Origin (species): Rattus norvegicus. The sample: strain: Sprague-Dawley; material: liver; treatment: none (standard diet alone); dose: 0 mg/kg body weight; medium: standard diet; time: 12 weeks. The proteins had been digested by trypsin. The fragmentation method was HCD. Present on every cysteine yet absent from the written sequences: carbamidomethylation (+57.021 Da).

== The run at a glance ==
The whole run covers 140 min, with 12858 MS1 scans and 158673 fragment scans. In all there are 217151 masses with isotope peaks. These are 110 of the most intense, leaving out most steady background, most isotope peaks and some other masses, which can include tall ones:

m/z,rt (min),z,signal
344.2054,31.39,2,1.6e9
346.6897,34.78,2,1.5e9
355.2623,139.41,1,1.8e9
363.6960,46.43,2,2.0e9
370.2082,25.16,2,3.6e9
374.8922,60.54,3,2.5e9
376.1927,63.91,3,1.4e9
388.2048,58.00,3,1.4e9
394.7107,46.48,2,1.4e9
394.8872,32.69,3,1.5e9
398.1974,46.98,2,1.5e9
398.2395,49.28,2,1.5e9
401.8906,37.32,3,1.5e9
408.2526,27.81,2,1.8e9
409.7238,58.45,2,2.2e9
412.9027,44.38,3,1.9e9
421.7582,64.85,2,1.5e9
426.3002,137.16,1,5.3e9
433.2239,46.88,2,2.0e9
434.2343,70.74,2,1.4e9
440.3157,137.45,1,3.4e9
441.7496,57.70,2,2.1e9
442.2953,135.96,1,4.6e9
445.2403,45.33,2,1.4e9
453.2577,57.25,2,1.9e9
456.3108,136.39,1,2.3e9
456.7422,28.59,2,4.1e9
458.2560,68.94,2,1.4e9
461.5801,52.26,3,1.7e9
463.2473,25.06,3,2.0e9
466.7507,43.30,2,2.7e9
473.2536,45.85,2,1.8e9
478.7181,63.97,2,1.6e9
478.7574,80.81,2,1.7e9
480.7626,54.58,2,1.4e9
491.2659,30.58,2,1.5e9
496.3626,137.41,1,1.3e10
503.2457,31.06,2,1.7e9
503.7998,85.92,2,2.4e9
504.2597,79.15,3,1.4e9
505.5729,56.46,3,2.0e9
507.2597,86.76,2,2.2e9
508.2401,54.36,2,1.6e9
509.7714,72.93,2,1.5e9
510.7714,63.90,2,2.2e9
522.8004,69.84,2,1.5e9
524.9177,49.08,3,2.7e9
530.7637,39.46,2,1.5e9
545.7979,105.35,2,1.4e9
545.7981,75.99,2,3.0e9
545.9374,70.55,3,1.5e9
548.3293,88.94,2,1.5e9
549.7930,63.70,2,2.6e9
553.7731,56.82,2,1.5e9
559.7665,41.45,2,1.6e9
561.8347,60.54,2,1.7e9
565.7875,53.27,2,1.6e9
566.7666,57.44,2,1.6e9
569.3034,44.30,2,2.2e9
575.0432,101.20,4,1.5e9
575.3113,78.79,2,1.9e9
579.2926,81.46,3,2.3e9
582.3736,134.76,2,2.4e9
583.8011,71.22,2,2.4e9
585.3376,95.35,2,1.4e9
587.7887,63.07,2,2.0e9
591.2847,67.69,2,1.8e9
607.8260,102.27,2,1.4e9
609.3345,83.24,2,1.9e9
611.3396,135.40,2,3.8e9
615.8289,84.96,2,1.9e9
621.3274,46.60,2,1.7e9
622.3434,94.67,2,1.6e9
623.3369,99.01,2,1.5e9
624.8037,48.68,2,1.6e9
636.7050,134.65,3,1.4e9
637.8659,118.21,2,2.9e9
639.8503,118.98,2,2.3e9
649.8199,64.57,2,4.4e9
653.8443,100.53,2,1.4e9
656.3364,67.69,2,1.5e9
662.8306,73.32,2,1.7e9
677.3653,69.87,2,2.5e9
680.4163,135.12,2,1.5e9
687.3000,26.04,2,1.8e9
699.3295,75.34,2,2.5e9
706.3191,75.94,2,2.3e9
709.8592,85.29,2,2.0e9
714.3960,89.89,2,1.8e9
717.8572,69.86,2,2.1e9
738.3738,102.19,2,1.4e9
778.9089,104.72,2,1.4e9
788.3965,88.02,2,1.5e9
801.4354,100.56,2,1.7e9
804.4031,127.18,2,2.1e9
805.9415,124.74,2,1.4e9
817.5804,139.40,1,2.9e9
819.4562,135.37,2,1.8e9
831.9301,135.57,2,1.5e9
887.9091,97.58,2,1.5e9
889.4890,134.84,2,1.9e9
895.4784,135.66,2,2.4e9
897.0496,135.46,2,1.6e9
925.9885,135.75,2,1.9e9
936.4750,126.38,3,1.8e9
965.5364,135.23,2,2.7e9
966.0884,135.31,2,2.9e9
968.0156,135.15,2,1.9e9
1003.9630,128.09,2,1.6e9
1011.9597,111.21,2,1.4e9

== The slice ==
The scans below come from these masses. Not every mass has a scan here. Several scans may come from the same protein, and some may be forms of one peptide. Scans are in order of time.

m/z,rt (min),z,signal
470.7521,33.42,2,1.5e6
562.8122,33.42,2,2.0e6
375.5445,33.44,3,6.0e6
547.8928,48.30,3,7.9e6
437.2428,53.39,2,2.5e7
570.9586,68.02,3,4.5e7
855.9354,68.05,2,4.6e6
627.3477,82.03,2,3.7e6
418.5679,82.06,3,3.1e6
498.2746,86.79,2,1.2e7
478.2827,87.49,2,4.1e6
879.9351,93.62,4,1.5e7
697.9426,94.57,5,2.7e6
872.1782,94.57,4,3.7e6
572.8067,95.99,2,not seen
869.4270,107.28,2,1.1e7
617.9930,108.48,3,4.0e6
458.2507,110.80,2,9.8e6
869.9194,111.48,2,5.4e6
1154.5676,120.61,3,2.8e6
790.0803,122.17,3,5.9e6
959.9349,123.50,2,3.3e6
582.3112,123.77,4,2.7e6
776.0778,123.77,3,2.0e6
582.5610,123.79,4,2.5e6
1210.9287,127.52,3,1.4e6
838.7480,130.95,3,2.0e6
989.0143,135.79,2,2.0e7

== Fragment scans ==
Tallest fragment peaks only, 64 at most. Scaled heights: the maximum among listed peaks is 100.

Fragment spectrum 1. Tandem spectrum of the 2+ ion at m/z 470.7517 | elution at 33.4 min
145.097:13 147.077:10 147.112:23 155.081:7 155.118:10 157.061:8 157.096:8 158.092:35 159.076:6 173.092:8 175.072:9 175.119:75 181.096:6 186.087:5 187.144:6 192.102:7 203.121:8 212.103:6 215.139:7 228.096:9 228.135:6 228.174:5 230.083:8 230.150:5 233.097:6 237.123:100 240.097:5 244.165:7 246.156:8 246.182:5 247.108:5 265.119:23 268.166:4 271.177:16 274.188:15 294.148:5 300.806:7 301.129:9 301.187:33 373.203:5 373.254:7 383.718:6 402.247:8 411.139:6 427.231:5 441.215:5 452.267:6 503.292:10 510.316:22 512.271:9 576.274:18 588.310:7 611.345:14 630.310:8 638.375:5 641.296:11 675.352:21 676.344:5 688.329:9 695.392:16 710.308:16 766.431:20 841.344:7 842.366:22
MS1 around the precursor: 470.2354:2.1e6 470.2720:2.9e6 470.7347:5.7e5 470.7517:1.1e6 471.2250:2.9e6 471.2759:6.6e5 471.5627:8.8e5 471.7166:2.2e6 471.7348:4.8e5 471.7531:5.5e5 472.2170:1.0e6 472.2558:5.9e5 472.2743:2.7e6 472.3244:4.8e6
Match: SSAGQHVVR (99%)
Ion assignments:
145.097 13 ?
147.077 10 a2
147.112 23 ?
155.081 7 ?
155.118 10 ?
157.061 8 b2-H2O
157.096 8 ?
158.092 35 y1-NH3
159.076 6 ?
173.092 8 ?
175.072 9 b2
175.119 75 y1
181.096 6 ?
186.087 5 ?
187.144 6 ?
192.102 7 ?
203.121 8 ?
212.103 6 ?
215.139 7 ?
228.096 9 b3-H2O
228.135 6 ?
228.174 5 ?
230.083 8 ?
230.150 5 ?
233.097 6 ?
237.123 100 ?
240.097 5 ?
244.165 7 ?
246.156 8 ?
246.182 5 ?
247.108 5 ?
265.119 23 ?
268.166 4 ?
271.177 16 ?
274.188 15 y2
294.148 5 ?
300.806 7 ?
301.129 9 ?
301.187 33 ?
373.203 5 ?
373.254 7 y3
383.718 6 y7++
402.247 8 ?
411.139 6 ?
427.231 5 y8++
441.215 5 ?
452.267 6 ?
503.292 10 ?
510.316 22 y4
512.271 9 ?
576.274 18 ?
588.310 7 ?
611.345 14 ?
630.310 8 ?
638.375 5 y5
641.296 11 ?
675.352 21 ?
676.344 5 ?
688.329 9 ?
695.392 16 y6
710.308 16 ?
766.431 20 y7
841.344 7 ?
842.366 22 ?

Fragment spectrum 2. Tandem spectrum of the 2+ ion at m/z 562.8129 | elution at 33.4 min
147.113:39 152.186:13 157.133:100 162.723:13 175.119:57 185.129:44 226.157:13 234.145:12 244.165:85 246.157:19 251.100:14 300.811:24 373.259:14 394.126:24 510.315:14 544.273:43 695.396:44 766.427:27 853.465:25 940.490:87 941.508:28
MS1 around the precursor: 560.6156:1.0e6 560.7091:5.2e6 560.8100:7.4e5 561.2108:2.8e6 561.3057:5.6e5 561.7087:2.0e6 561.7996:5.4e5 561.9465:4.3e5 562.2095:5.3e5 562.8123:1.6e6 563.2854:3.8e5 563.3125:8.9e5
Compared with scan 1, this peptide measures about 184.12 Da heavier. The two peak together, so the shorter may have broken off the longer in the ion source. The peaks in common include scan 1's y1, y3, y4, y6 and y7.
Match: ALSSAGQHVVR (99%)
Ion assignments:
147.113 39 ?
152.186 13 ?
157.133 100 a2
162.723 13 ?
175.119 57 y1
185.129 44 b2
226.157 13 ?
234.145 12 ?
244.165 85 a3
246.157 19 ?
251.100 14 ?
300.811 24 ?
373.259 14 y3
394.126 24 ?
510.315 14 y4
544.273 43 ?
695.396 44 y6
766.427 27 y7
853.465 25 y8
940.490 87 y9
941.508 28 ?

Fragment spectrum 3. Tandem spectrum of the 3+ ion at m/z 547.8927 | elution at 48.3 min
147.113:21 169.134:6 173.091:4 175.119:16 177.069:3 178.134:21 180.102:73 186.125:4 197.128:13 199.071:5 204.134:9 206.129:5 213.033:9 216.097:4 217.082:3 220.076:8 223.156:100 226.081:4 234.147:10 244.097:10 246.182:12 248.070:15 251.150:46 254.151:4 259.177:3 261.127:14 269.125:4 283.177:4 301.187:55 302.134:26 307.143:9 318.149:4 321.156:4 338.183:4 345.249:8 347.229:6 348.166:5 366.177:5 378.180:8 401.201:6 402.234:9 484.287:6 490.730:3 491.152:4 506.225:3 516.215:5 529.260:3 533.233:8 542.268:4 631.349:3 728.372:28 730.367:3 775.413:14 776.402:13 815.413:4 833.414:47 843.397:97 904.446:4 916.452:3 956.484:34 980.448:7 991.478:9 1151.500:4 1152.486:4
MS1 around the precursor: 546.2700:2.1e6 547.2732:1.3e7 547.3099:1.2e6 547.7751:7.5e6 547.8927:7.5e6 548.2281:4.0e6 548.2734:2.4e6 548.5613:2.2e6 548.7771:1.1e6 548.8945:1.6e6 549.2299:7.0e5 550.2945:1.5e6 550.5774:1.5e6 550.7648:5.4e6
Match: SCNECSEGSFHLSK (90%)
Ion assignments:
147.113 21 y1
169.134 6 ?
173.091 4 ?
175.119 16 ?
177.069 3 ?
178.134 21 ?
180.102 73 ?
186.125 4 ?
197.128 13 ?
199.071 5 ?
204.134 9 ?
206.129 5 ?
213.033 9 ?
216.097 4 ?
217.082 3 ?
220.076 8 a2
223.156 100 ?
226.081 4 ?
234.147 10 y2
244.097 10 ?
246.182 12 ?
248.070 15 b2
251.150 46 ?
254.151 4 ?
259.177 3 ?
261.127 14 ?
269.125 4 ?
283.177 4 ?
301.187 55 ?
302.134 26 ?
307.143 9 ?
318.149 4 ?
321.156 4 ?
338.183 4 ?
345.249 8 ?
347.229 6 y3
348.166 5 ?
366.177 5 ?
378.180 8 ?
401.201 6 ?
402.234 9 ?
484.287 6 y4
490.730 3 ?
491.152 4 b4
506.225 3 ?
516.215 5 ?
529.260 3 ?
533.233 8 ?
542.268 4 ?
631.349 3 y5
728.372 28 ?
730.367 3 ?
775.413 14 y7
776.402 13 ?
815.413 4 ?
833.414 47 ?
843.397 97 ?
904.446 4 y8
916.452 3 ?
956.484 34 ?
980.448 7 ?
991.478 9 y9
1151.500 4 y10
1152.486 4 ?
Probably co-isolated: HIDGAYVYR, charge 2, m/z 547.28; its peaks: 175.119: y1; 251.150: b2; 338.183: y2; 366.177: b3; 728.372: y6; 843.397: y7; 956.484: y8

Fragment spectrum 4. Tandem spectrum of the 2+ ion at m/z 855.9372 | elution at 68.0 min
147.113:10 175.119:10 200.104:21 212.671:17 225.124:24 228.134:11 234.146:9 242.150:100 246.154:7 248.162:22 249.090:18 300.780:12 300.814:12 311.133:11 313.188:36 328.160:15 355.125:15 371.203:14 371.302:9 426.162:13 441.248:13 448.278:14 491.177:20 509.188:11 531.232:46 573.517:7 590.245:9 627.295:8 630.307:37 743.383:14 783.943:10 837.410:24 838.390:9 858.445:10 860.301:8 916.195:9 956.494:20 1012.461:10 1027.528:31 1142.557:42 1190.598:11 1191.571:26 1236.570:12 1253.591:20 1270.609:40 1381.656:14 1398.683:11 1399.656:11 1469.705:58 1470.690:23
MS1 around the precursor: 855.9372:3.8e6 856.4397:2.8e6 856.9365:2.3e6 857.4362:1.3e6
Match: LQAQQDAVNIVCHSK (99%)
Ion assignments:
147.113 10 y1
175.119 10 ?
200.104 21 int(QA)
212.671 17 ?
225.124 24 b2-NH3
228.134 11 int(NI)
234.146 9 y2
242.150 100 b2
246.154 7 ?
248.162 22 ?
249.090 18 ?
300.780 12 ?
300.814 12 ?
311.133 11 ?
313.188 36 b3
328.160 15 int(QAQ)
355.125 15 ?
371.203 14 y3
371.302 9 ?
426.162 13 ?
441.248 13 b4
448.278 14 ?
491.177 20 ?
509.188 11 ?
531.232 46 y4
573.517 7 ?
590.245 9 ?
627.295 8 y11-NH3++
630.307 37 y5
743.383 14 y6
783.943 10 ?
837.410 24 b8-NH3
838.390 9 ?
858.445 10 ?
860.301 8 ?
916.195 9 ?
956.494 20 y8
1012.461 10 ?
1027.528 31 y9
1142.557 42 y10
1190.598 11 ?
1191.571 26 ?
1236.570 12 ?
1253.591 20 y11-NH3
1270.609 40 y11
1381.656 14 y12-NH3
1398.683 11 y12
1399.656 11 ?
1469.705 58 y13
1470.690 23 ?

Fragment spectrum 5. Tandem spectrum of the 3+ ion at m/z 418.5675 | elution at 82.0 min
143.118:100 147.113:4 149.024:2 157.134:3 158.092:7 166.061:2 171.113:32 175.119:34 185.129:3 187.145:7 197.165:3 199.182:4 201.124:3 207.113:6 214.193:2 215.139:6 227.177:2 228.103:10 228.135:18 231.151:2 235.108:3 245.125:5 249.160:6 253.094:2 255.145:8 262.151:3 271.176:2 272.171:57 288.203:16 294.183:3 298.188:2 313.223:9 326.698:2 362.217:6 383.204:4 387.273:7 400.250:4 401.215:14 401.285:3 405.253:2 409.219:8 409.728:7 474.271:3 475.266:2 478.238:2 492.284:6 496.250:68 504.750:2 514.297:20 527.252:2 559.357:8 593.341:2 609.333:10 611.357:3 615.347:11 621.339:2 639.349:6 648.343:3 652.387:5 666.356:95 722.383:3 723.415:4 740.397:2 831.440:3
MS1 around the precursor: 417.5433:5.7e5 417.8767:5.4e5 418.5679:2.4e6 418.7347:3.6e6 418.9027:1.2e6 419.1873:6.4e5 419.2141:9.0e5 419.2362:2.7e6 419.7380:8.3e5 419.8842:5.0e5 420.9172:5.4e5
Match: KIYSFTLEPR (99%)
Ion assignments:
143.118 100 ?
147.113 4 ?
149.024 2 ?
157.134 3 ?
158.092 7 y1-NH3
166.061 2 ?
171.113 32 ?
175.119 34 y1
185.129 3 ?
187.145 7 ?
197.165 3 ?
199.182 4 ?
201.124 3 ?
207.113 6 ?
214.193 2 a2
215.139 6 ?
227.177 2 ?
228.103 10 ?
228.135 18 ?
231.151 2 ?
235.108 3 ?
245.125 5 ?
249.160 6 ?
253.094 2 ?
255.145 8 y2-NH3
262.151 3 ?
271.176 2 ?
272.171 57 y2
288.203 16 ?
294.183 3 ?
298.188 2 ?
313.223 9 ?
326.698 2 ?
362.217 6 ?
383.204 4 y3-H2O
387.273 7 ?
400.250 4 ?
401.215 14 y3
401.285 3 ?
405.253 2 b3
409.219 8 ?
409.728 7 ?
474.271 3 b4-H2O
475.266 2 ?
478.238 2 ?
492.284 6 b4
496.250 68 ?
504.750 2 ?
514.297 20 y4
527.252 2 ?
559.357 8 ?
593.341 2 ?
609.333 10 ?
611.357 3 a5
615.347 11 y5
621.339 2 b5-H2O
639.349 6 b5
648.343 3 ?
652.387 5 ?
666.356 95 ?
722.383 3 b6-H2O
723.415 4 ?
740.397 2 b6
831.440 3 y7-H2O
Probably co-isolated: GLGISFSR, charge 2, m/z 418.74; its peaks: 171.113: b2; 228.135: b3; 262.151: y2; 409.219: y3; 496.250: y4; 609.333: y5; 666.356: y6

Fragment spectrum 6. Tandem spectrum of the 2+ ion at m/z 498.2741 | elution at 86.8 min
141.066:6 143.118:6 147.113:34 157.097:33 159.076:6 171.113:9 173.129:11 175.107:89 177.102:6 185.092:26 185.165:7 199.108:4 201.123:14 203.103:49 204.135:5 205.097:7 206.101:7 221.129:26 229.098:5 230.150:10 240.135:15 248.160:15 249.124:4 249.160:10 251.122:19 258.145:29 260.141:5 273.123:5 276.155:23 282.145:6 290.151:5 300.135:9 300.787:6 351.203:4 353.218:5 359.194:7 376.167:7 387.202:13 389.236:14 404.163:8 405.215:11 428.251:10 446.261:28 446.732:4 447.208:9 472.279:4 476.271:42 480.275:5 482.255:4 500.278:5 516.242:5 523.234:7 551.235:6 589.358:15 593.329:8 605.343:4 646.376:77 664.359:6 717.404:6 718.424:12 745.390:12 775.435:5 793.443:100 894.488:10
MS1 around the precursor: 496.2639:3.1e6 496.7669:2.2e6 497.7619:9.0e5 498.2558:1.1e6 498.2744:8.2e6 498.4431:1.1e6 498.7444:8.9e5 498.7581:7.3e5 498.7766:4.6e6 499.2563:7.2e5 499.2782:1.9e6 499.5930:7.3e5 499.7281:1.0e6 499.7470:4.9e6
Match: TTFGISLEK (99%)
Ion assignments:
141.066 6 ?
143.118 6 int(GI-CO)
147.113 34 y1
157.097 33 ?
159.076 6 ?
171.113 9 int(GI)
173.129 11 int(IS-CO)
175.107 89 a2
177.102 6 int(FG-CO)
185.092 26 b2-H2O
185.165 7 ?
199.108 4 ?
201.123 14 int(IS)
203.103 49 b2
204.135 5 ?
205.097 7 int(FG)
206.101 7 ?
221.129 26 int(TF-CO)
229.098 5 ?
230.150 10 ?
240.135 15 ?
248.160 15 ?
249.124 4 int(TF)
249.160 10 ?
251.122 19 ?
258.145 29 y2-H2O
260.141 5 ?
273.123 5 ?
276.155 23 y2
282.145 6 ?
290.151 5 ?
300.135 9 ?
300.787 6 ?
351.203 4 ?
353.218 5 ?
359.194 7 ?
376.167 7 ?
387.202 13 ?
389.236 14 y3
404.163 8 ?
405.215 11 int(FGIS)
428.251 10 ?
446.261 28 ?
446.732 4 ?
447.208 9 ?
472.279 4 ?
476.271 42 y4
480.275 5 ?
482.255 4 ?
500.278 5 ?
516.242 5 ?
523.234 7 ?
551.235 6 ?
589.358 15 y5
593.329 8 ?
605.343 4 ?
646.376 77 y6
664.359 6 ?
717.404 6 ?
718.424 12 ?
745.390 12 ?
775.435 5 y7-H2O
793.443 100 y7
894.488 10 y8

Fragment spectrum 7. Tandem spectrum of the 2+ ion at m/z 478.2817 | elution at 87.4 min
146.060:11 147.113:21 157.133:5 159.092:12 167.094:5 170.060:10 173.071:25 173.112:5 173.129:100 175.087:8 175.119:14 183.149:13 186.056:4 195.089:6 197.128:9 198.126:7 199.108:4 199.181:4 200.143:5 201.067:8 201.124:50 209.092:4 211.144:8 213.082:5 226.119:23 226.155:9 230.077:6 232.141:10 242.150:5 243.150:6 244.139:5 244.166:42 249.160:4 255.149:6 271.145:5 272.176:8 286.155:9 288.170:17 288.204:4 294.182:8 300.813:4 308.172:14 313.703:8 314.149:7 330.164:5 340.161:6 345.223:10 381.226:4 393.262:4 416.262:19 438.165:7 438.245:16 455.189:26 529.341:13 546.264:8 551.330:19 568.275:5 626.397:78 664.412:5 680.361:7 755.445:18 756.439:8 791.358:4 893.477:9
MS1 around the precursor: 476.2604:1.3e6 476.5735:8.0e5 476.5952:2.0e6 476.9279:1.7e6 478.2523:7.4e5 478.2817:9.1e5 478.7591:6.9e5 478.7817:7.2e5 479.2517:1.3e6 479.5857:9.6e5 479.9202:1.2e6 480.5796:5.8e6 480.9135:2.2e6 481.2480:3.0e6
Match: SLEPLALGR (99%)
Ion assignments:
146.060 11 ?
147.113 21 ?
157.133 5 ?
159.092 12 ?
167.094 5 ?
170.060 10 ?
173.071 25 ?
173.112 5 ?
173.129 100 a2
175.087 8 ?
175.119 14 y1
183.149 13 int(PL-CO)
186.056 4 ?
195.089 6 ?
197.128 9 ?
198.126 7 ?
199.108 4 ?
199.181 4 ?
200.143 5 ?
201.067 8 ?
201.124 50 b2
209.092 4 ?
211.144 8 int(PL)
213.082 5 ?
226.119 23 ?
226.155 9 ?
230.077 6 ?
232.141 10 y2
242.150 5 int(ALG)
243.150 6 ?
244.139 5 ?
244.166 42 ?
249.160 4 ?
255.149 6 ?
271.145 5 ?
272.176 8 ?
286.155 9 ?
288.170 17 ?
288.204 4 ?
294.182 8 ?
300.813 4 ?
308.172 14 ?
313.703 8 y6++
314.149 7 ?
330.164 5 b3
340.161 6 ?
345.223 10 y3
381.226 4 ?
393.262 4 ?
416.262 19 y4
438.165 7 ?
438.245 16 ?
455.189 26 ?
529.341 13 y5
546.264 8 ?
551.330 19 ?
568.275 5 ?
626.397 78 y6
664.412 5 ?
680.361 7 ?
755.445 18 y7
756.439 8 ?
791.358 4 ?
893.477 9 ?

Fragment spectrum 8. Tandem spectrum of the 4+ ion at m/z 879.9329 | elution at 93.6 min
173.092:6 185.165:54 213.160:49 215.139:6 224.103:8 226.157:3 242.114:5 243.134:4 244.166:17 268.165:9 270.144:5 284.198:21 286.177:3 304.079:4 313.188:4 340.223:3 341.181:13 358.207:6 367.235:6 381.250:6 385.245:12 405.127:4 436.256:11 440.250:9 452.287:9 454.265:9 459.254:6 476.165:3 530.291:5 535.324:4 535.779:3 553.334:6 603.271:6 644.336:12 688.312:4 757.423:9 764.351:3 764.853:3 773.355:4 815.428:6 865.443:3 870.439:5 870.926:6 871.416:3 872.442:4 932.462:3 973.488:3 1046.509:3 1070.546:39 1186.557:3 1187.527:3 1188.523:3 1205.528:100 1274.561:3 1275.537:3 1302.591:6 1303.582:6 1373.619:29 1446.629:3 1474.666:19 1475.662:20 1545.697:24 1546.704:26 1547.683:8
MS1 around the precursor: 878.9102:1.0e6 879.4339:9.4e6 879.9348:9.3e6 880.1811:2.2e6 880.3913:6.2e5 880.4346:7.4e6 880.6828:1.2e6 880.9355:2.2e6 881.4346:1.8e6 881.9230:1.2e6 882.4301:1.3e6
Match: IESSSSHVAEGQTLDLNCVVQGQAHAQVTWHK (60%)
Ion assignments:
173.092 6 ?
185.165 54 ?
213.160 49 ?
215.139 6 a2
224.103 8 ?
226.157 3 ?
242.114 5 ?
243.134 4 b2
244.166 17 ?
268.165 9 ?
270.144 5 ?
284.198 21 ?
286.177 3 ?
304.079 4 ?
313.188 4 ?
340.223 3 ?
341.181 13 ?
358.207 6 ?
367.235 6 ?
381.250 6 ?
385.245 12 ?
405.127 4 ?
436.256 11 ?
440.250 9 ?
452.287 9 ?
454.265 9 ?
459.254 6 ?
476.165 3 ?
530.291 5 y14+++
535.324 4 ?
535.779 3 ?
553.334 6 ?
603.271 6 ?
644.336 12 ?
688.312 4 ?
757.423 9 ?
764.351 3 ?
764.853 3 ?
773.355 4 ?
815.428 6 ?
865.443 3 ?
870.439 5 ?
870.926 6 ?
871.416 3 ?
872.442 4 ?
932.462 3 ?
973.488 3 ?
1046.509 3 ?
1070.546 39 ?
1186.557 3 ?
1187.527 3 ?
1188.523 3 ?
1205.528 100 ?
1274.561 3 ?
1275.537 3 ?
1302.591 6 ?
1303.582 6 ?
1373.619 29 ?
1446.629 3 ?
1474.666 19 ?
1475.662 20 ?
1545.697 24 ?
1546.704 26 ?
1547.683 8 ?

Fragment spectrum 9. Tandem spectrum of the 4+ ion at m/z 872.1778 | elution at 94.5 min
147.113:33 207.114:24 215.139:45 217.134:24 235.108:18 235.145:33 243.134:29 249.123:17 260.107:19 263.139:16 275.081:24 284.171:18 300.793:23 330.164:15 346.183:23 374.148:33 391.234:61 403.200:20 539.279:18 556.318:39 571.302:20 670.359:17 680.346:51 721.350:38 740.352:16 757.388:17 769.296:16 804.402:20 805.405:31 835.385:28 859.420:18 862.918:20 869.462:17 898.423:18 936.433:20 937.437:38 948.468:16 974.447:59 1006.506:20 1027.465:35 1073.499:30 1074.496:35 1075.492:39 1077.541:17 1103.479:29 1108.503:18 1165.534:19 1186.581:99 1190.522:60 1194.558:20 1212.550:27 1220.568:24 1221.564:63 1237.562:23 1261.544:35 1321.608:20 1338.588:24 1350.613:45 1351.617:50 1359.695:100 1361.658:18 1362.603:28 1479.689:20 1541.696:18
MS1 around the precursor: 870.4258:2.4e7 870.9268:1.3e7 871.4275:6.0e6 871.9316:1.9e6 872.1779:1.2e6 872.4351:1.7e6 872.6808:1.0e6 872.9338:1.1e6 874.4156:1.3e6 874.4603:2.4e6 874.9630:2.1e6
Match: IESSSSHVAEGQTLDLNCVVPGQAHAQVTWHK (90%)
Ion assignments:
147.113 33 y1
207.114 24 ?
215.139 45 a2
217.134 24 ?
235.108 18 ?
235.145 33 ?
243.134 29 b2
249.123 17 ?
260.107 19 ?
263.139 16 ?
275.081 24 ?
284.171 18 y2
300.793 23 ?
330.164 15 b3
346.183 23 ?
374.148 33 int(NCV)
391.234 61 ?
403.200 20 ?
539.279 18 y9++
556.318 39 ?
571.302 20 y4
670.359 17 y5
680.346 51 y12++
721.350 38 ?
740.352 16 ?
757.388 17 ?
769.296 16 ?
804.402 20 ?
805.405 31 ?
835.385 28 ?
859.420 18 y15++
862.918 20 ?
869.462 17 y7
898.423 18 b9
936.433 20 ?
937.437 38 ?
948.468 16 ?
974.447 59 ?
1006.506 20 y8
1027.465 35 b10
1073.499 30 ?
1074.496 35 ?
1075.492 39 ?
1077.541 17 y9
1103.479 29 ?
1108.503 18 ?
1165.534 19 ?
1186.581 99 ?
1190.522 60 ?
1194.558 20 b12-H2O
1212.550 27 b12
1220.568 24 ?
1221.564 63 ?
1237.562 23 ?
1261.544 35 ?
1321.608 20 ?
1338.588 24 ?
1350.613 45 ?
1351.617 50 ?
1359.695 100 y12
1361.658 18 ?
1362.603 28 ?
1479.689 20 ?
1541.696 18 b15
Probably co-isolated: EFGATECINPQDFSK, charge 2, m/z 871.89; its peaks: 721.350: y6; 835.385: y7; 948.468: y8; 1108.503: y9; 1338.588: y11

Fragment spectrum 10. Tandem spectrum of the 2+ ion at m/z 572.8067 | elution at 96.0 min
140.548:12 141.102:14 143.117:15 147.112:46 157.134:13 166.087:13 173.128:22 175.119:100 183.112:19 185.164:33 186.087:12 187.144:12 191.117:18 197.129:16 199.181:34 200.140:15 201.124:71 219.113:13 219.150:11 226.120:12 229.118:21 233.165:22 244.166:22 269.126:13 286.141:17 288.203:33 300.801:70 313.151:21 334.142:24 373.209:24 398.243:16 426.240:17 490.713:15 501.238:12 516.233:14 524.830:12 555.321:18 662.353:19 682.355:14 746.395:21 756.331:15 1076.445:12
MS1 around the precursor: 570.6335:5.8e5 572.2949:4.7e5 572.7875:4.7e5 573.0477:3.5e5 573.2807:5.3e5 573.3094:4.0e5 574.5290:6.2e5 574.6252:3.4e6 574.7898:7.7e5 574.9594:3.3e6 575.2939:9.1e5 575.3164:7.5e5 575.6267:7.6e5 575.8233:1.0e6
Match: no confident match

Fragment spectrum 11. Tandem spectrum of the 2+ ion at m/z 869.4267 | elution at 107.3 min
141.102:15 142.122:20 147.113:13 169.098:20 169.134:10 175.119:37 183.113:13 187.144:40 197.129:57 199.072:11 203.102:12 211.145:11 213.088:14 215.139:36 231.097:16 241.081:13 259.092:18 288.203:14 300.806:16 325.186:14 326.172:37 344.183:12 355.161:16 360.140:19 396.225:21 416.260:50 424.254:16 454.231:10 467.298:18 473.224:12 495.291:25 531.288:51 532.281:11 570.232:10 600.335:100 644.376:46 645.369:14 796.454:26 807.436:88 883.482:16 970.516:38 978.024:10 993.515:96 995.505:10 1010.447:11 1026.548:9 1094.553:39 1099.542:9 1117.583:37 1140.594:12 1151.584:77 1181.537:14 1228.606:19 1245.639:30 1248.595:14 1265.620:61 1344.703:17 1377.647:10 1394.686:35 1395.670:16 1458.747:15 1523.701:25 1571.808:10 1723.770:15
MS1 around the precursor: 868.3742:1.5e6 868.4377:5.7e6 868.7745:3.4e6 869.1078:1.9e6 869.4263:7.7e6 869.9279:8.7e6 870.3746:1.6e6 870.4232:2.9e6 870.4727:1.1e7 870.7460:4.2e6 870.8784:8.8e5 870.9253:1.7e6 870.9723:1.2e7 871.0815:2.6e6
Match: LTEENGTWYLDQIR (99%)
Ion assignments:
141.102 15 ?
142.122 20 ?
147.113 13 ?
169.098 20 ?
169.134 10 ?
175.119 37 y1
183.113 13 ?
187.144 40 a2
197.129 57 b2-H2O
199.072 11 ?
203.102 12 int(TE-CO)
211.145 11 ?
213.088 14 int(TE-H2O)
215.139 36 b2
231.097 16 int(TE)
241.081 13 int(EE-H2O)
259.092 18 int(EE)
288.203 14 y2
300.806 16 ?
325.186 14 ?
326.172 37 b3-H2O
344.183 12 b3
355.161 16 ?
360.140 19 int(TEE)
396.225 21 ?
416.260 50 y3
424.254 16 ?
454.231 10 ?
467.298 18 ?
473.224 12 b4
495.291 25 ?
531.288 51 y4
532.281 11 ?
570.232 10 b5-NH3
600.335 100 ?
644.376 46 y5
645.369 14 ?
796.454 26 ?
807.436 88 y6
883.482 16 ?
970.516 38 ?
978.024 10 ?
993.515 96 y7
995.505 10 ?
1010.447 11 ?
1026.548 9 ?
1094.553 39 y8
1099.542 9 ?
1117.583 37 ?
1140.594 12 ?
1151.584 77 y9
1181.537 14 ?
1228.606 19 ?
1245.639 30 ?
1248.595 14 y10-NH3
1265.620 61 y10
1344.703 17 ?
1377.647 10 y11-NH3
1394.686 35 y11
1395.670 16 ?
1458.747 15 ?
1523.701 25 y12
1571.808 10 ?
1723.770 15 ?

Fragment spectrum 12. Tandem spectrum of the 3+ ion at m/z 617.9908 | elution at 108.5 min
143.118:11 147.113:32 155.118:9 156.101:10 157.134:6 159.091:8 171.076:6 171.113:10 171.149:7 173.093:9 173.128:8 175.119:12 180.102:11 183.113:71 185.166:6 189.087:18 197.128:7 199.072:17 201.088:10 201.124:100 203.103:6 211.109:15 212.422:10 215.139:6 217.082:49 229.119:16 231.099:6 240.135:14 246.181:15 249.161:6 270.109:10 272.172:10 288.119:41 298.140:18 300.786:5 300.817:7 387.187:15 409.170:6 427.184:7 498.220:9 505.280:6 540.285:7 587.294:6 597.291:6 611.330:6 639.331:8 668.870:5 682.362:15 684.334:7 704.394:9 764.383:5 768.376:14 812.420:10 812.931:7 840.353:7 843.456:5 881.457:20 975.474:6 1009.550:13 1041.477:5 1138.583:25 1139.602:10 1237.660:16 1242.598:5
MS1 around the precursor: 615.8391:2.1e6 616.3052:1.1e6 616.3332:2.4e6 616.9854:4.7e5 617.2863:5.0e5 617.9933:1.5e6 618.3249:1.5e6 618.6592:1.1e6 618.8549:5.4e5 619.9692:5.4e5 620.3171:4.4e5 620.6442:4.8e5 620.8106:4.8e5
Match: EVSEAVVEKLETEYVK (99%)
Ion assignments:
143.118 11 ?
147.113 32 y1
155.118 9 ?
156.101 10 ?
157.134 6 ?
159.091 8 ?
171.076 6 ?
171.113 10 ?
171.149 7 ?
173.093 9 ?
173.128 8 ?
175.119 12 ?
180.102 11 ?
183.113 71 ?
185.166 6 ?
189.087 18 ?
197.128 7 ?
199.072 17 ?
201.088 10 ?
201.124 100 a2
203.103 6 ?
211.109 15 b2-H2O
212.422 10 ?
215.139 6 ?
217.082 49 ?
229.119 16 b2
231.099 6 ?
240.135 14 ?
246.181 15 y2
249.161 6 ?
270.109 10 int(SEA-H2O)
272.172 10 ?
288.119 41 int(SEA)
298.140 18 b3-H2O
300.786 5 ?
300.817 7 ?
387.187 15 int(VSEA)
409.170 6 ?
427.184 7 b4-H2O
498.220 9 b5-H2O
505.280 6 y8++
540.285 7 ?
587.294 6 ?
597.291 6 b6-H2O
611.330 6 ?
639.331 8 y5
668.870 5 y11++
682.362 15 ?
684.334 7 ?
704.394 9 y12++
764.383 5 ?
768.376 14 y6
812.420 10 y14++
812.931 7 ?
840.353 7 ?
843.456 5 ?
881.457 20 y7
975.474 6 ?
1009.550 13 y8
1041.477 5 ?
1138.583 25 y9
1139.602 10 ?
1237.660 16 y10
1242.598 5 ?

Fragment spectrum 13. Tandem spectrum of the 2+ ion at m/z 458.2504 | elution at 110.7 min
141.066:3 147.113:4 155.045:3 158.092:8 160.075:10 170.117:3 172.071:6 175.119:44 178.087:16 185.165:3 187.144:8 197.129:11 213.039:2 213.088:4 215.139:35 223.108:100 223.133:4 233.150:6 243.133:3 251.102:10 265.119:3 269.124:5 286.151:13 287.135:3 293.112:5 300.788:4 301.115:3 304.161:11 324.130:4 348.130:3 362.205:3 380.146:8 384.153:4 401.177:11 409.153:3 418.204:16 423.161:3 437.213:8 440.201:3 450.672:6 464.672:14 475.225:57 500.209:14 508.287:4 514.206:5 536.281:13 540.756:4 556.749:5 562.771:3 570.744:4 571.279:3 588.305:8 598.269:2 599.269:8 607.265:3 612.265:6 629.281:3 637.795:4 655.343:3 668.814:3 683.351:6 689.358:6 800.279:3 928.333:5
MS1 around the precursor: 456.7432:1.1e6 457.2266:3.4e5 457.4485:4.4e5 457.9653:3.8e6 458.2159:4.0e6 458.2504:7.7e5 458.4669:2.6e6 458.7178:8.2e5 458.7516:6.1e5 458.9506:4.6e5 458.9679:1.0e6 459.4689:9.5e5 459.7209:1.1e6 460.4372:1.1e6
Match: HGELVFTI (50%)
Ion assignments:
141.066 3 ?
147.113 4 ?
155.045 3 ?
158.092 8 ?
160.075 10 ?
170.117 3 ?
172.071 6 ?
175.119 44 ?
178.087 16 ?
185.165 3 ?
187.144 8 ?
197.129 11 ?
213.039 2 ?
213.088 4 ?
215.139 35 y2-H2O
223.108 100 ?
223.133 4 ?
233.150 6 y2
243.133 3 ?
251.102 10 ?
265.119 3 ?
269.124 5 ?
286.151 13 ?
287.135 3 ?
293.112 5 ?
300.788 4 ?
301.115 3 ?
304.161 11 ?
324.130 4 b3
348.130 3 ?
362.205 3 y3-H2O
380.146 8 ?
384.153 4 ?
401.177 11 ?
409.153 3 ?
418.204 16 ?
423.161 3 ?
437.213 8 b4
440.201 3 ?
450.672 6 ?
464.672 14 ?
475.225 57 ?
500.209 14 ?
508.287 4 a5
514.206 5 ?
536.281 13 b5
540.756 4 ?
556.749 5 ?
562.771 3 ?
570.744 4 ?
571.279 3 ?
588.305 8 ?
598.269 2 ?
599.269 8 ?
607.265 3 ?
612.265 6 ?
629.281 3 ?
637.795 4 ?
655.343 3 ?
668.814 3 ?
683.351 6 b6
689.358 6 ?
800.279 3 ?
928.333 5 ?

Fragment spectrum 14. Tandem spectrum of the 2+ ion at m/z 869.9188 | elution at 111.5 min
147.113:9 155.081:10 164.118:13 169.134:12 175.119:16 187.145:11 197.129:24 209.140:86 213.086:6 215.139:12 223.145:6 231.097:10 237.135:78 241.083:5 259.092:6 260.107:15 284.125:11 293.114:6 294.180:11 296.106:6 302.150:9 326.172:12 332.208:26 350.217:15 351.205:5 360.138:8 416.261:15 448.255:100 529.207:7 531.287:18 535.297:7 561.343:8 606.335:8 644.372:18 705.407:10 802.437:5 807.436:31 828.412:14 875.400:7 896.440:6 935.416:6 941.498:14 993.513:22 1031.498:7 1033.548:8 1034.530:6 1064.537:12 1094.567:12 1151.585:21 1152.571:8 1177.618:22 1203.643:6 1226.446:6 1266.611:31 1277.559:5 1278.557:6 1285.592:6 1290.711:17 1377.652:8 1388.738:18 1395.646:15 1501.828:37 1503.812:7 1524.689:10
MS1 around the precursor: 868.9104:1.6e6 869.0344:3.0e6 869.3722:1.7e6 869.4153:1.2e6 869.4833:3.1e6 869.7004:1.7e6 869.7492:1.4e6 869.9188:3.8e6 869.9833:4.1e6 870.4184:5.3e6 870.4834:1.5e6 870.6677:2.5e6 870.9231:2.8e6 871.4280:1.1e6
Relative to scan 11, the neutral mass is about 0.98 Da heavier. Recurring here: scan 11's y1, y3, y4, y5, y6, y7, y8 and y9. Moved by the same mass: that scan's y10 to 1266.611, y11 to 1395.646, y12 to 1524.689.
Match: LTEEN(deam)GTWYLDQIR (99%)
Ion assignments:
147.113 9 ?
155.081 10 ?
164.118 13 ?
169.134 12 ?
175.119 16 y1
187.145 11 a2
197.129 24 b2-H2O
209.140 86 ?
213.086 6 ?
215.139 12 b2
223.145 6 ?
231.097 10 ?
237.135 78 ?
241.083 5 ?
259.092 6 ?
260.107 15 ?
284.125 11 ?
293.114 6 ?
294.180 11 ?
296.106 6 ?
302.150 9 ?
326.172 12 b3-H2O
332.208 26 ?
350.217 15 ?
351.205 5 ?
360.138 8 int(TEE)
416.261 15 y3
448.255 100 ?
529.207 7 ?
531.287 18 y4
535.297 7 ?
561.343 8 ?
606.335 8 ?
644.372 18 y5
705.407 10 ?
802.437 5 ?
807.436 31 y6
828.412 14 ?
875.400 7 ?
896.440 6 ?
935.416 6 ?
941.498 14 ?
993.513 22 y7
1031.498 7 ?
1033.548 8 ?
1034.530 6 ?
1064.537 12 ?
1094.567 12 y8
1151.585 21 y9
1152.571 8 ?
1177.618 22 ?
1203.643 6 ?
1226.446 6 ?
1266.611 31 y10
1277.559 5 ?
1278.557 6 ?
1285.592 6 ?
1290.711 17 ?
1377.652 8 y11-H2O
1388.738 18 ?
1395.646 15 y11
1501.828 37 ?
1503.812 7 ?
1524.689 10 y12

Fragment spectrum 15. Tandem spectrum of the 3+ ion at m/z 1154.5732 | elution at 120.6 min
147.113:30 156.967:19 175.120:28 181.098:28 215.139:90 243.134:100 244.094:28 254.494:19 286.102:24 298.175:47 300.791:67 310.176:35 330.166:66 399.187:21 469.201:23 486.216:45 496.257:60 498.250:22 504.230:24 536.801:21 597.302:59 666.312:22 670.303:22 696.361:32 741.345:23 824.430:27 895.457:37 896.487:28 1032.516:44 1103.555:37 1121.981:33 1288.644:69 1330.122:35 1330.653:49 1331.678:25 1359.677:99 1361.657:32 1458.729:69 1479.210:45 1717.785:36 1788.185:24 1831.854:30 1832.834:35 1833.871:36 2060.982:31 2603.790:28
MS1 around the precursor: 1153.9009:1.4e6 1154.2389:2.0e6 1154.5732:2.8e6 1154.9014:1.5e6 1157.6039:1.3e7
Match: IESSSPTVAEGQTLDLN(deam)CVVAGQAHAQVTWYK at M+1 (80%); or IESSSPTVAEGQTLDLNCVVAGQAHAQVTWYK at M+2 (5%)
Either deamidation, or the instrument picked a heavier isotope.
Ion assignments, assuming the first:
147.113 30 y1
156.967 19 ?
175.120 28 ?
181.098 28 ?
215.139 90 a2
243.134 100 b2
244.094 28 ?
254.494 19 ?
286.102 24 ?
298.175 47 int(PTV)
300.791 67 ?
310.176 35 y2
330.166 66 b3
399.187 21 b4-H2O
469.201 23 ?
486.216 45 b5-H2O
496.257 60 y3
498.250 22 ?
504.230 24 b5
536.801 21 ?
597.302 59 y4
666.312 22 ?
670.303 22 ?
696.361 32 y5
741.345 23 ?
824.430 27 y6
895.457 37 y7
896.487 28 ?
1032.516 44 y8
1103.555 37 y9
1121.981 33 ?
1288.644 69 y11
1330.122 35 ?
1330.653 49 y24++
1331.678 25 ?
1359.677 99 y12
1361.657 32 ?
1458.729 69 y13
1479.210 45 y27++
1717.785 36 ?
1788.185 24 ?
1831.854 30 ?
1832.834 35 ?
1833.871 36 ?
2060.982 31 y18
2603.790 28 ?

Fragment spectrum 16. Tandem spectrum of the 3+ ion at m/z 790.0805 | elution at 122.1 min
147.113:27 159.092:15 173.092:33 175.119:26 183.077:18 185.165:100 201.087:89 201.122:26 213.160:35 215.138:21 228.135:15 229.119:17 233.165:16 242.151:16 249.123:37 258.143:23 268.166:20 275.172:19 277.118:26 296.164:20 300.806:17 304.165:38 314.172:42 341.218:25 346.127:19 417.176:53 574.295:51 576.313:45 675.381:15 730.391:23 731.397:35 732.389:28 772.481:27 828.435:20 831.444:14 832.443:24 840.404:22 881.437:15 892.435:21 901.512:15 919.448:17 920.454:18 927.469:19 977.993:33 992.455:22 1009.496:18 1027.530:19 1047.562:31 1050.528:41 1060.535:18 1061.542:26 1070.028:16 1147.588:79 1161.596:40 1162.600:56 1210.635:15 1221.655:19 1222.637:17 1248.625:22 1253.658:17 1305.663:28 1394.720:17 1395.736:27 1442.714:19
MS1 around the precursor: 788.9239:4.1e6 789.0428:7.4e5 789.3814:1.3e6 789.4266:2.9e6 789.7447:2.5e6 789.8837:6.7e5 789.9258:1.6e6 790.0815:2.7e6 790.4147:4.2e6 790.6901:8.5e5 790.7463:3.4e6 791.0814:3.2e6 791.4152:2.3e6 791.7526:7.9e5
Match: LVQLQCLAHGTPPLTYQWSR (90%)
Ion assignments:
147.113 27 ?
159.092 15 imm(W)
173.092 33 ?
175.119 26 y1
183.077 18 ?
185.165 100 a2
201.087 89 ?
201.122 26 ?
213.160 35 b2
215.138 21 ?
228.135 15 ?
229.119 17 ?
233.165 16 ?
242.151 16 ?
249.123 37 ?
258.143 23 ?
268.166 20 ?
275.172 19 ?
277.118 26 ?
296.164 20 ?
300.806 17 ?
304.165 38 ?
314.172 42 ?
341.218 25 b3
346.127 19 ?
417.176 53 ?
574.295 51 y9++
576.313 45 ?
675.381 15 ?
730.391 23 ?
731.397 35 ?
732.389 28 ?
772.481 27 ?
828.435 20 ?
831.444 14 ?
832.443 24 ?
840.404 22 y6
881.437 15 ?
892.435 21 ?
901.512 15 ?
919.448 17 ?
920.454 18 ?
927.469 19 ?
977.993 33 ?
992.455 22 ?
1009.496 18 ?
1027.530 19 ?
1047.562 31 ?
1050.528 41 y8
1060.535 18 ?
1061.542 26 ?
1070.028 16 y18-NH3++
1147.588 79 y9
1161.596 40 ?
1162.600 56 ?
1210.635 15 ?
1221.655 19 b11
1222.637 17 ?
1248.625 22 y10
1253.658 17 ?
1305.663 28 y11
1394.720 17 ?
1395.736 27 ?
1442.714 19 y12

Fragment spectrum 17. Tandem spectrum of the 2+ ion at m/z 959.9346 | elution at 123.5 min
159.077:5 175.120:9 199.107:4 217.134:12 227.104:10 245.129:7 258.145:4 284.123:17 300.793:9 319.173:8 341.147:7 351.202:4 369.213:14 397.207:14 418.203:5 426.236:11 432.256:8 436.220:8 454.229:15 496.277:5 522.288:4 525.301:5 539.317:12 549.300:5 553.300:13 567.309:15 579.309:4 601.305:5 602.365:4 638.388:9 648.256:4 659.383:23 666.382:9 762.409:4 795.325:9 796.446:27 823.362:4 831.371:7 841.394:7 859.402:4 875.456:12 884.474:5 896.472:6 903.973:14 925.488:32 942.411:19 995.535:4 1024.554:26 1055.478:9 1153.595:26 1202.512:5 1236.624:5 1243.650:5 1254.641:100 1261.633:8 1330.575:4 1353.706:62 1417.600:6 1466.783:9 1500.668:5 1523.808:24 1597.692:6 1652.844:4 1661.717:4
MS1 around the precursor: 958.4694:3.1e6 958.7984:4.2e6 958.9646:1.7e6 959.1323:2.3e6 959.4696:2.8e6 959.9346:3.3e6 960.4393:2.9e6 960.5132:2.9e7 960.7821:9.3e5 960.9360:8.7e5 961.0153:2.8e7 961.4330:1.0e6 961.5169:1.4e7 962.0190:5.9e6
Match: TGVPFSQM(ox)IFFDDENR (90%)
Ion assignments:
159.077 5 b2
175.120 9 y1
199.107 4 ?
217.134 12 ?
227.104 10 ?
245.129 7 ?
258.145 4 b3
284.123 17 ?
300.793 9 ?
319.173 8 ?
341.147 7 ?
351.202 4 ?
369.213 14 ?
397.207 14 ?
418.203 5 y3
426.236 11 ?
432.256 8 ?
436.220 8 ?
454.229 15 ?
496.277 5 ?
522.288 4 ?
525.301 5 ?
539.317 12 ?
549.300 5 ?
553.300 13 ?
567.309 15 ?
579.309 4 ?
601.305 5 ?
602.365 4 ?
638.388 9 ?
648.256 4 y5
659.383 23 ?
666.382 9 ?
762.409 4 ?
795.325 9 y6
796.446 27 ?
823.362 4 ?
831.371 7 y13++
841.394 7 ?
859.402 4 ?
875.456 12 ?
884.474 5 ?
896.472 6 ?
903.973 14 ?
925.488 32 ?
942.411 19 ?
995.535 4 ?
1024.554 26 ?
1055.478 9 y8
1153.595 26 ?
1202.512 5 y9
1236.624 5 ?
1243.650 5 ?
1254.641 100 ?
1261.633 8 ?
1330.575 4 y10
1353.706 62 ?
1417.600 6 y11
1466.783 9 ?
1500.668 5 y12-CH4SO
1523.808 24 ?
1597.692 6 ?
1652.844 4 ?
1661.717 4 y13
Probably co-isolated: IGPEGLVTEVEHGGILGSR, charge 2, m/z 960.51; its peaks: 319.173: y3; 397.207: b4; 432.256: y4; 454.229: b5; 567.309: b6; 602.365: y6; 659.383: y7; 666.382: b7; 796.446: y8; 896.472: b9; 925.488: y9; 995.535: b10; 1024.554: y10; 1153.595: y11; 1254.641: y12; 1261.633: b12; 1353.706: y13; 1523.808: y15

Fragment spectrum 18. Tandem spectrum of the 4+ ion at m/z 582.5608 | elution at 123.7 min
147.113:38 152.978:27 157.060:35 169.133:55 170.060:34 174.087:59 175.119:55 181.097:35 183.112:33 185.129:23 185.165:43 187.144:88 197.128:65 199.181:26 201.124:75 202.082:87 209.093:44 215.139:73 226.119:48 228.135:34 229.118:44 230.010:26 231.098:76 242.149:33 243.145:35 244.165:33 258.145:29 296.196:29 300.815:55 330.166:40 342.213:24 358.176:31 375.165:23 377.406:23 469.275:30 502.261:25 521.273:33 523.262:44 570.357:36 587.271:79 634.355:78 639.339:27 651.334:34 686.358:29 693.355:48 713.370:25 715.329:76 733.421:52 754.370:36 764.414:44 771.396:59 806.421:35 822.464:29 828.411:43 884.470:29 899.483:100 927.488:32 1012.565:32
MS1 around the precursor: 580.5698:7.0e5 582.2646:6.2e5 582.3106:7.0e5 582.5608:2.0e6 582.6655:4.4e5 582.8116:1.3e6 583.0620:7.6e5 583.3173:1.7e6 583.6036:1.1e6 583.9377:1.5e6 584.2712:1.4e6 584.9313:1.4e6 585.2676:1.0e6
Match: NSVNKLDLATLTEVLQHQM(ox)R at M+1 (85%)
Ion assignments:
147.113 38 ?
152.978 27 ?
157.060 35 ?
169.133 55 ?
170.060 34 ?
174.087 59 a2
175.119 55 y1
181.097 35 ?
183.112 33 ?
185.129 23 ?
185.165 43 ?
187.144 88 ?
197.128 65 ?
199.181 26 ?
201.124 75 ?
202.082 87 b2
209.093 44 ?
215.139 73 ?
226.119 48 ?
228.135 34 ?
229.118 44 ?
230.010 26 ?
231.098 76 ?
242.149 33 ?
243.145 35 ?
244.165 33 ?
258.145 29 ?
296.196 29 ?
300.815 55 ?
330.166 40 int(TEV)
342.213 24 int(VNK)
358.176 31 ?
375.165 23 ?
377.406 23 ?
469.275 30 ?
502.261 25 ?
521.273 33 ?
523.262 44 ?
570.357 36 ?
587.271 79 y4
634.355 78 ?
639.339 27 b6-NH3
651.334 34 y5-CH4SO
686.358 29 y11++
693.355 48 ?
713.370 25 y12-NH3++
715.329 76 y5
733.421 52 ?
754.370 36 b7-NH3
764.414 44 y6-CH4SO
771.396 59 b7
806.421 35 ?
822.464 29 ?
828.411 43 y6
884.470 29 b8
899.483 100 ?
927.488 32 y7
1012.565 32 ?

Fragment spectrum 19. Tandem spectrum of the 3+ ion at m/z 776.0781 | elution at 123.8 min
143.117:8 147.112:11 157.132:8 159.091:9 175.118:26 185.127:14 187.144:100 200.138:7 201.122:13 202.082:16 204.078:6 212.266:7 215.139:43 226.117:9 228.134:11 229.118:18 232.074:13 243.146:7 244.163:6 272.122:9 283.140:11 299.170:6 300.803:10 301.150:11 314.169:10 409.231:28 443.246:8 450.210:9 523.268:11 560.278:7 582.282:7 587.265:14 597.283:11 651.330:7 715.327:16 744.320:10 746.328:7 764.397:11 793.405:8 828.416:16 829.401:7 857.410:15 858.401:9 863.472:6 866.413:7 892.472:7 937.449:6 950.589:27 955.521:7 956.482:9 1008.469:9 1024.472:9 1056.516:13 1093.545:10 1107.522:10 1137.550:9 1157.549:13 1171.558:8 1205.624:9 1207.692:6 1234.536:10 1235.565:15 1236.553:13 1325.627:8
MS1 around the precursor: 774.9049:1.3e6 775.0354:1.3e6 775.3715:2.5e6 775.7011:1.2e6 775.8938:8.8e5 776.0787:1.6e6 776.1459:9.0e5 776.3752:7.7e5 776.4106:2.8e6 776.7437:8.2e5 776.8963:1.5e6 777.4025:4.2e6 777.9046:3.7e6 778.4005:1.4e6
Match: NSVNKLDLATLTEVLQHQM(ox)R (99%)
Ion assignments:
143.117 8 ?
147.112 11 ?
157.132 8 ?
159.091 9 ?
175.118 26 y1
185.127 14 ?
187.144 100 ?
200.138 7 ?
201.122 13 ?
202.082 16 b2
204.078 6 ?
212.266 7 ?
215.139 43 ?
226.117 9 ?
228.134 11 ?
229.118 18 ?
232.074 13 ?
243.146 7 ?
244.163 6 ?
272.122 9 ?
283.140 11 b3-H2O
299.170 6 ?
300.803 10 ?
301.150 11 b3
314.169 10 ?
409.231 28 ?
443.246 8 ?
450.210 9 y3
523.268 11 y4-CH4SO
560.278 7 ?
582.282 7 ?
587.265 14 y4
597.283 11 ?
651.330 7 y5-CH4SO
715.327 16 y5
744.320 10 ?
746.328 7 ?
764.397 11 ?
793.405 8 ?
828.416 16 y6
829.401 7 ?
857.410 15 ?
858.401 9 ?
863.472 6 ?
866.413 7 ?
892.472 7 y15++
937.449 6 ?
950.589 27 ?
955.521 7 b9
956.482 9 ?
1008.469 9 ?
1024.472 9 ?
1056.516 13 y8
1093.545 10 ?
1107.522 10 ?
1137.550 9 ?
1157.549 13 ?
1171.558 8 ?
1205.624 9 ?
1207.692 6 ?
1234.536 10 ?
1235.565 15 ?
1236.553 13 ?
1325.627 8 ?

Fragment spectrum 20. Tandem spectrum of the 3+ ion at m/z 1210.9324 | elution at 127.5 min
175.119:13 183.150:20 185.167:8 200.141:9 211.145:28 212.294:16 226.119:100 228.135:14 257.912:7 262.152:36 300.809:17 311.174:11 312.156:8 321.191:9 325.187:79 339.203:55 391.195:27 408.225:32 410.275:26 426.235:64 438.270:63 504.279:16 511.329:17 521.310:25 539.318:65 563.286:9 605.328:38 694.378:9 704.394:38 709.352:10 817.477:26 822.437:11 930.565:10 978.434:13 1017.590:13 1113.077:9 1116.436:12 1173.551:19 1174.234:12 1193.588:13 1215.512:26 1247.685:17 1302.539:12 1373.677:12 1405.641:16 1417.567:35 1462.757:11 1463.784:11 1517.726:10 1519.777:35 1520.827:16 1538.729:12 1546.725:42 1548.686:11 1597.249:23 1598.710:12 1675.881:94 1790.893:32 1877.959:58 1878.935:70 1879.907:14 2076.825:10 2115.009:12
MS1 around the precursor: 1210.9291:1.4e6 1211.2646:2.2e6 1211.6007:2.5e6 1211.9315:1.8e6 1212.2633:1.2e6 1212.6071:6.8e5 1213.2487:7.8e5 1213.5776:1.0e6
Match: IPQVTPADSGEYVCHVSN(deam)GVGSQETSLIVTIESR (98%)
Ion assignments:
175.119 13 y1
183.150 20 a2
185.167 8 ?
200.141 9 int(QV-CO)
211.145 28 b2
212.294 16 ?
226.119 100 int(PQ)
228.135 14 int(QV)
257.912 7 ?
262.152 36 y2
300.809 17 ?
311.174 11 ?
312.156 8 ?
321.191 9 b3-H2O
325.187 79 int(PQV)
339.203 55 b3
391.195 27 y3
408.225 32 ?
410.275 26 a4
426.235 64 int(PQVT)
438.270 63 b4
504.279 16 y4
511.329 17 ?
521.310 25 b5-H2O
539.318 65 b5
563.286 9 ?
605.328 38 y5
694.378 9 ?
704.394 38 y6
709.352 10 ?
817.477 26 y7
822.437 11 b8
930.565 10 y8
978.434 13 b18++
1017.590 13 y9
1113.077 9 ?
1116.436 12 ?
1173.551 19 ?
1174.234 12 ?
1193.588 13 ?
1215.512 26 ?
1247.685 17 y11
1302.539 12 ?
1373.677 12 ?
1405.641 16 ?
1417.567 35 ?
1462.757 11 y13
1463.784 11 ?
1517.726 10 ?
1519.777 35 y14
1520.827 16 ?
1538.729 12 ?
1546.725 42 y29++
1548.686 11 ?
1597.249 23 y30++
1598.710 12 ?
1675.881 94 y16
1790.893 32 y17
1877.959 58 y18
1878.935 70 ?
1879.907 14 ?
2076.825 10 ?
2115.009 12 ?

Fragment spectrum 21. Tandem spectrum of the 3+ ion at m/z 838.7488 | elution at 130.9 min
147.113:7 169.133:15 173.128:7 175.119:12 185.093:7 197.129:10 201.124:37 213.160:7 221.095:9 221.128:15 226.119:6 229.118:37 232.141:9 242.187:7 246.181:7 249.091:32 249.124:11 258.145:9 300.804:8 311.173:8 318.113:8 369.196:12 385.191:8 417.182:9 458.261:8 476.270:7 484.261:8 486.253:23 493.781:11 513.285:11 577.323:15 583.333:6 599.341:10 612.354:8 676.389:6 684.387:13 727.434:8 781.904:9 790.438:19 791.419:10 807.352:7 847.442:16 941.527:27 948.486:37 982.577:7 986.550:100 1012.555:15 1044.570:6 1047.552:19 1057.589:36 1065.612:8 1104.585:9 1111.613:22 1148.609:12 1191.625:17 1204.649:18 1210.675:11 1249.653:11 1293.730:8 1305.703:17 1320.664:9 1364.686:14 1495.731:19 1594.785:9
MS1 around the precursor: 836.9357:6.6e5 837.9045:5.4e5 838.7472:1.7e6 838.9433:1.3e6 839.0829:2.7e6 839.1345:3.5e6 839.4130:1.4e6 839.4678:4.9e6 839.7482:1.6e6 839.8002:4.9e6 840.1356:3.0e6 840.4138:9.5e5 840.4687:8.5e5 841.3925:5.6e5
Match: M(ox)TSVGLSDIVMDTTVTYTTIHGR (99%)
Ion assignments:
147.113 7 ?
169.133 15 ?
173.128 7 ?
175.119 12 y1
185.093 7 b2-CH4SO
197.129 10 ?
201.124 37 ?
213.160 7 ?
221.095 9 a2
221.128 15 ?
226.119 6 ?
229.118 37 ?
232.141 9 y2
242.187 7 ?
246.181 7 ?
249.091 32 b2
249.124 11 ?
258.145 9 int(GLS)
300.804 8 ?
311.173 8 ?
318.113 8 b3-H2O
369.196 12 y3
385.191 8 ?
417.182 9 b4-H2O
458.261 8 ?
476.270 7 ?
484.261 8 ?
486.253 23 ?
493.781 11 ?
513.285 11 ?
577.323 15 ?
583.333 6 y5
599.341 10 ?
612.354 8 ?
676.389 6 ?
684.387 13 y6
727.434 8 ?
781.904 9 ?
790.438 19 ?
791.419 10 ?
807.352 7 b8
847.442 16 y7
941.527 27 ?
948.486 37 y8
982.577 7 ?
986.550 100 ?
1012.555 15 ?
1044.570 6 ?
1047.552 19 y9
1057.589 36 ?
1065.612 8 ?
1104.585 9 ?
1111.613 22 ?
1148.609 12 y10
1191.625 17 ?
1204.649 18 ?
1210.675 11 ?
1249.653 11 y11
1293.730 8 ?
1305.703 17 ?
1320.664 9 ?
1364.686 14 y12
1495.731 19 y13
1594.785 9 y14
Probably co-isolated: VETGVLKPGMVVTFAPVNVTTEVK, charge 3, m/z 839.14; its peaks: 147.113: y1; 229.118: b2; 246.181: y2; 476.270: y4; 486.253: b5; 577.323: y5; 599.341: b6; 676.389: y6; 727.434: b7; 986.550: y9; 1012.555: b10; 1057.589: y10; 1111.613: b11; 1305.703: y12

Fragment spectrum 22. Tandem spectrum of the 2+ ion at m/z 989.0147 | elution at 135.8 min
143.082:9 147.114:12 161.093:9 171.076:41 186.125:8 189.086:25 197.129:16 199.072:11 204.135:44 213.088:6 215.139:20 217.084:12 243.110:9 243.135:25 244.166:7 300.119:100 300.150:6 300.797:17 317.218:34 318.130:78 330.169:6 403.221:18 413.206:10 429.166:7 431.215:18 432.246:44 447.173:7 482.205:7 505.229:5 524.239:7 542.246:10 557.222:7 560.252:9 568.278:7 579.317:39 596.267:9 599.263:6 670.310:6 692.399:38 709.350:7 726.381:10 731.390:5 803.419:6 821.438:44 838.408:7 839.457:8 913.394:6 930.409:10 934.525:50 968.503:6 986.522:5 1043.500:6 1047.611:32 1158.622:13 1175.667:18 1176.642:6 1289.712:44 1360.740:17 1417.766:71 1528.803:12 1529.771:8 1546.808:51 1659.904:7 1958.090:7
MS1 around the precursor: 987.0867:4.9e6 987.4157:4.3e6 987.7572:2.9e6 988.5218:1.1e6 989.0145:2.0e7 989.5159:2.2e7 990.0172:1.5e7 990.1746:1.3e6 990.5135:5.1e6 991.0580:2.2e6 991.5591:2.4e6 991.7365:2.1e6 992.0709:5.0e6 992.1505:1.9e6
Match: TSEIEGANQLLELFDLGK (99%)
Ion assignments:
143.082 9 ?
147.114 12 y1
161.093 9 a2
171.076 41 b2-H2O
186.125 8 y2-H2O
189.086 25 b2
197.129 16 ?
199.072 11 int(SE-H2O)
204.135 44 y2
213.088 6 ?
215.139 20 int(EI-CO)
217.084 12 int(SE)
243.110 9 int(NQ)
243.135 25 int(EI)
244.166 7 ?
300.119 100 b3-H2O
300.150 6 ?
300.797 17 ?
317.218 34 y3
318.130 78 b3
330.169 6 int(SEI)
403.221 18 a4
413.206 10 b4-H2O
429.166 7 ?
431.215 18 b4
432.246 44 y4
447.173 7 ?
482.205 7 ?
505.229 5 int(ELFD)
524.239 7 ?
542.246 10 b5-H2O
557.222 7 ?
560.252 9 b5
568.278 7 ?
579.317 39 y5
596.267 9 ?
599.263 6 b6-H2O
670.310 6 b7-H2O
692.399 38 y6
709.350 7 ?
726.381 10 ?
731.390 5 ?
803.419 6 y7-H2O
821.438 44 y7
838.408 7 ?
839.457 8 ?
913.394 6 b9-NH3
930.409 10 b9
934.525 50 y8
968.503 6 ?
986.522 5 ?
1043.500 6 b10
1047.611 32 y9
1158.622 13 ?
1175.667 18 y10
1176.642 6 ?
1289.712 44 y11
1360.740 17 y12
1417.766 71 y13
1528.803 12 y14-H2O
1529.771 8 y14-NH3
1546.808 51 y14
1659.904 7 y15
1958.090 7 ?

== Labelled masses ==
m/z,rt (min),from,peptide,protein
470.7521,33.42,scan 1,SSAGQHVVR,Hspg2
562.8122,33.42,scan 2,ALSSAGQHVVR,Hspg2
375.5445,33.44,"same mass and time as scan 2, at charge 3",ALSSAGQHVVR,Hspg2
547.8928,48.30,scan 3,SCNECSEGSFHLSK,Hspg2
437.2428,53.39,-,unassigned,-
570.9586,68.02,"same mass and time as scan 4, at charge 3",LQAQQDAVNIVCHSK,Psmd4
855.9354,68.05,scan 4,LQAQQDAVNIVCHSK,Psmd4
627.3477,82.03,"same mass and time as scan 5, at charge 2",KIYSFTLEPR,Nat1 (or a close relative)
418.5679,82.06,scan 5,KIYSFTLEPR,Nat1 (or a close relative)
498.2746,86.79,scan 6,TTFGISLEK,Nat1
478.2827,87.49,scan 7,SLEPLALGR,Hspg2
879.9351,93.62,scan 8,IESSSSHVAEGQTLDLNCVVQGQAHAQVTWHK (uncertain),"Hspg2, if the peptide is right"
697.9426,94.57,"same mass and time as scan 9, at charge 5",IESSSSHVAEGQTLDLNCVVPGQAHAQVTWHK,Hspg2
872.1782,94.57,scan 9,IESSSSHVAEGQTLDLNCVVPGQAHAQVTWHK,Hspg2
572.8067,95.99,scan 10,unassigned,-
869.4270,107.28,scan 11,LTEENGTWYLDQIR,Nat1 (or a close relative)
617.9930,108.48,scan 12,EVSEAVVEKLETEYVK,Hspg2
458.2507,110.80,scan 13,HGELVFTI (uncertain),"Nat1, if the peptide is right"
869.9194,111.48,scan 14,LTEEN(deam)GTWYLDQIR,Nat1 (or a close relative)
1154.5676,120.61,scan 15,IESSSPTVAEGQTLDLN(deam)CVVAGQAHAQVTWYK at M+1 (uncertain),Hspg2
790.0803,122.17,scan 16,LVQLQCLAHGTPPLTYQWSR,Hspg2
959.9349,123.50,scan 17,TGVPFSQM(ox)IFFDDENR,Mdp1
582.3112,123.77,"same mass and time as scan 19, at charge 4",NSVNKLDLATLTEVLQHQM(ox)R,Nat1
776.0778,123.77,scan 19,NSVNKLDLATLTEVLQHQM(ox)R,Nat1
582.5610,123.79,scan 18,NSVNKLDLATLTEVLQHQM(ox)R at M+1,Nat1
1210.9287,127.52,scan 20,IPQVTPADSGEYVCHVSN(deam)GVGSQETSLIVTIESR,Hspg2
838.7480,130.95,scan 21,M(ox)TSVGLSDIVMDTTVTYTTIHGR,Hspg2
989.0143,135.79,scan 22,TSEIEGANQLLELFDLGK,Mdp1

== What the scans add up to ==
- Scans 1, 2, 3, 7, 9, 12, 15, 16, 20 and 21: 10 peptides of Basement membrane-specific heparan sulfate proteoglycan core protein (Hspg2, A0A8I6ASH2). These scans cover residues 110-125, 701-723, 901-914, 1933-1943, 2248-2279, 2586-2619, 2730-2761, 3312-3331 and 4001-4009 of its 4387 residues. Scan 8 may belong here too.
- Scans 5, 6, 11, 14, 18 and 19: 4 peptides of Arylamine N-acetyltransferase 1 (Nat1, P50297). These scans cover residues 14-33, 152-165, 188-197 and 269-277 of its 290 residues. 2 of the peptides could also come from a close relative. Scan 13 may belong here too.
- Scans 17 and 22: 2 peptides of Magnesium-dependent phosphatase 1 (Mdp1, D4A4U3). These scans cover residues 71-88 and 111-126 of its 236 residues.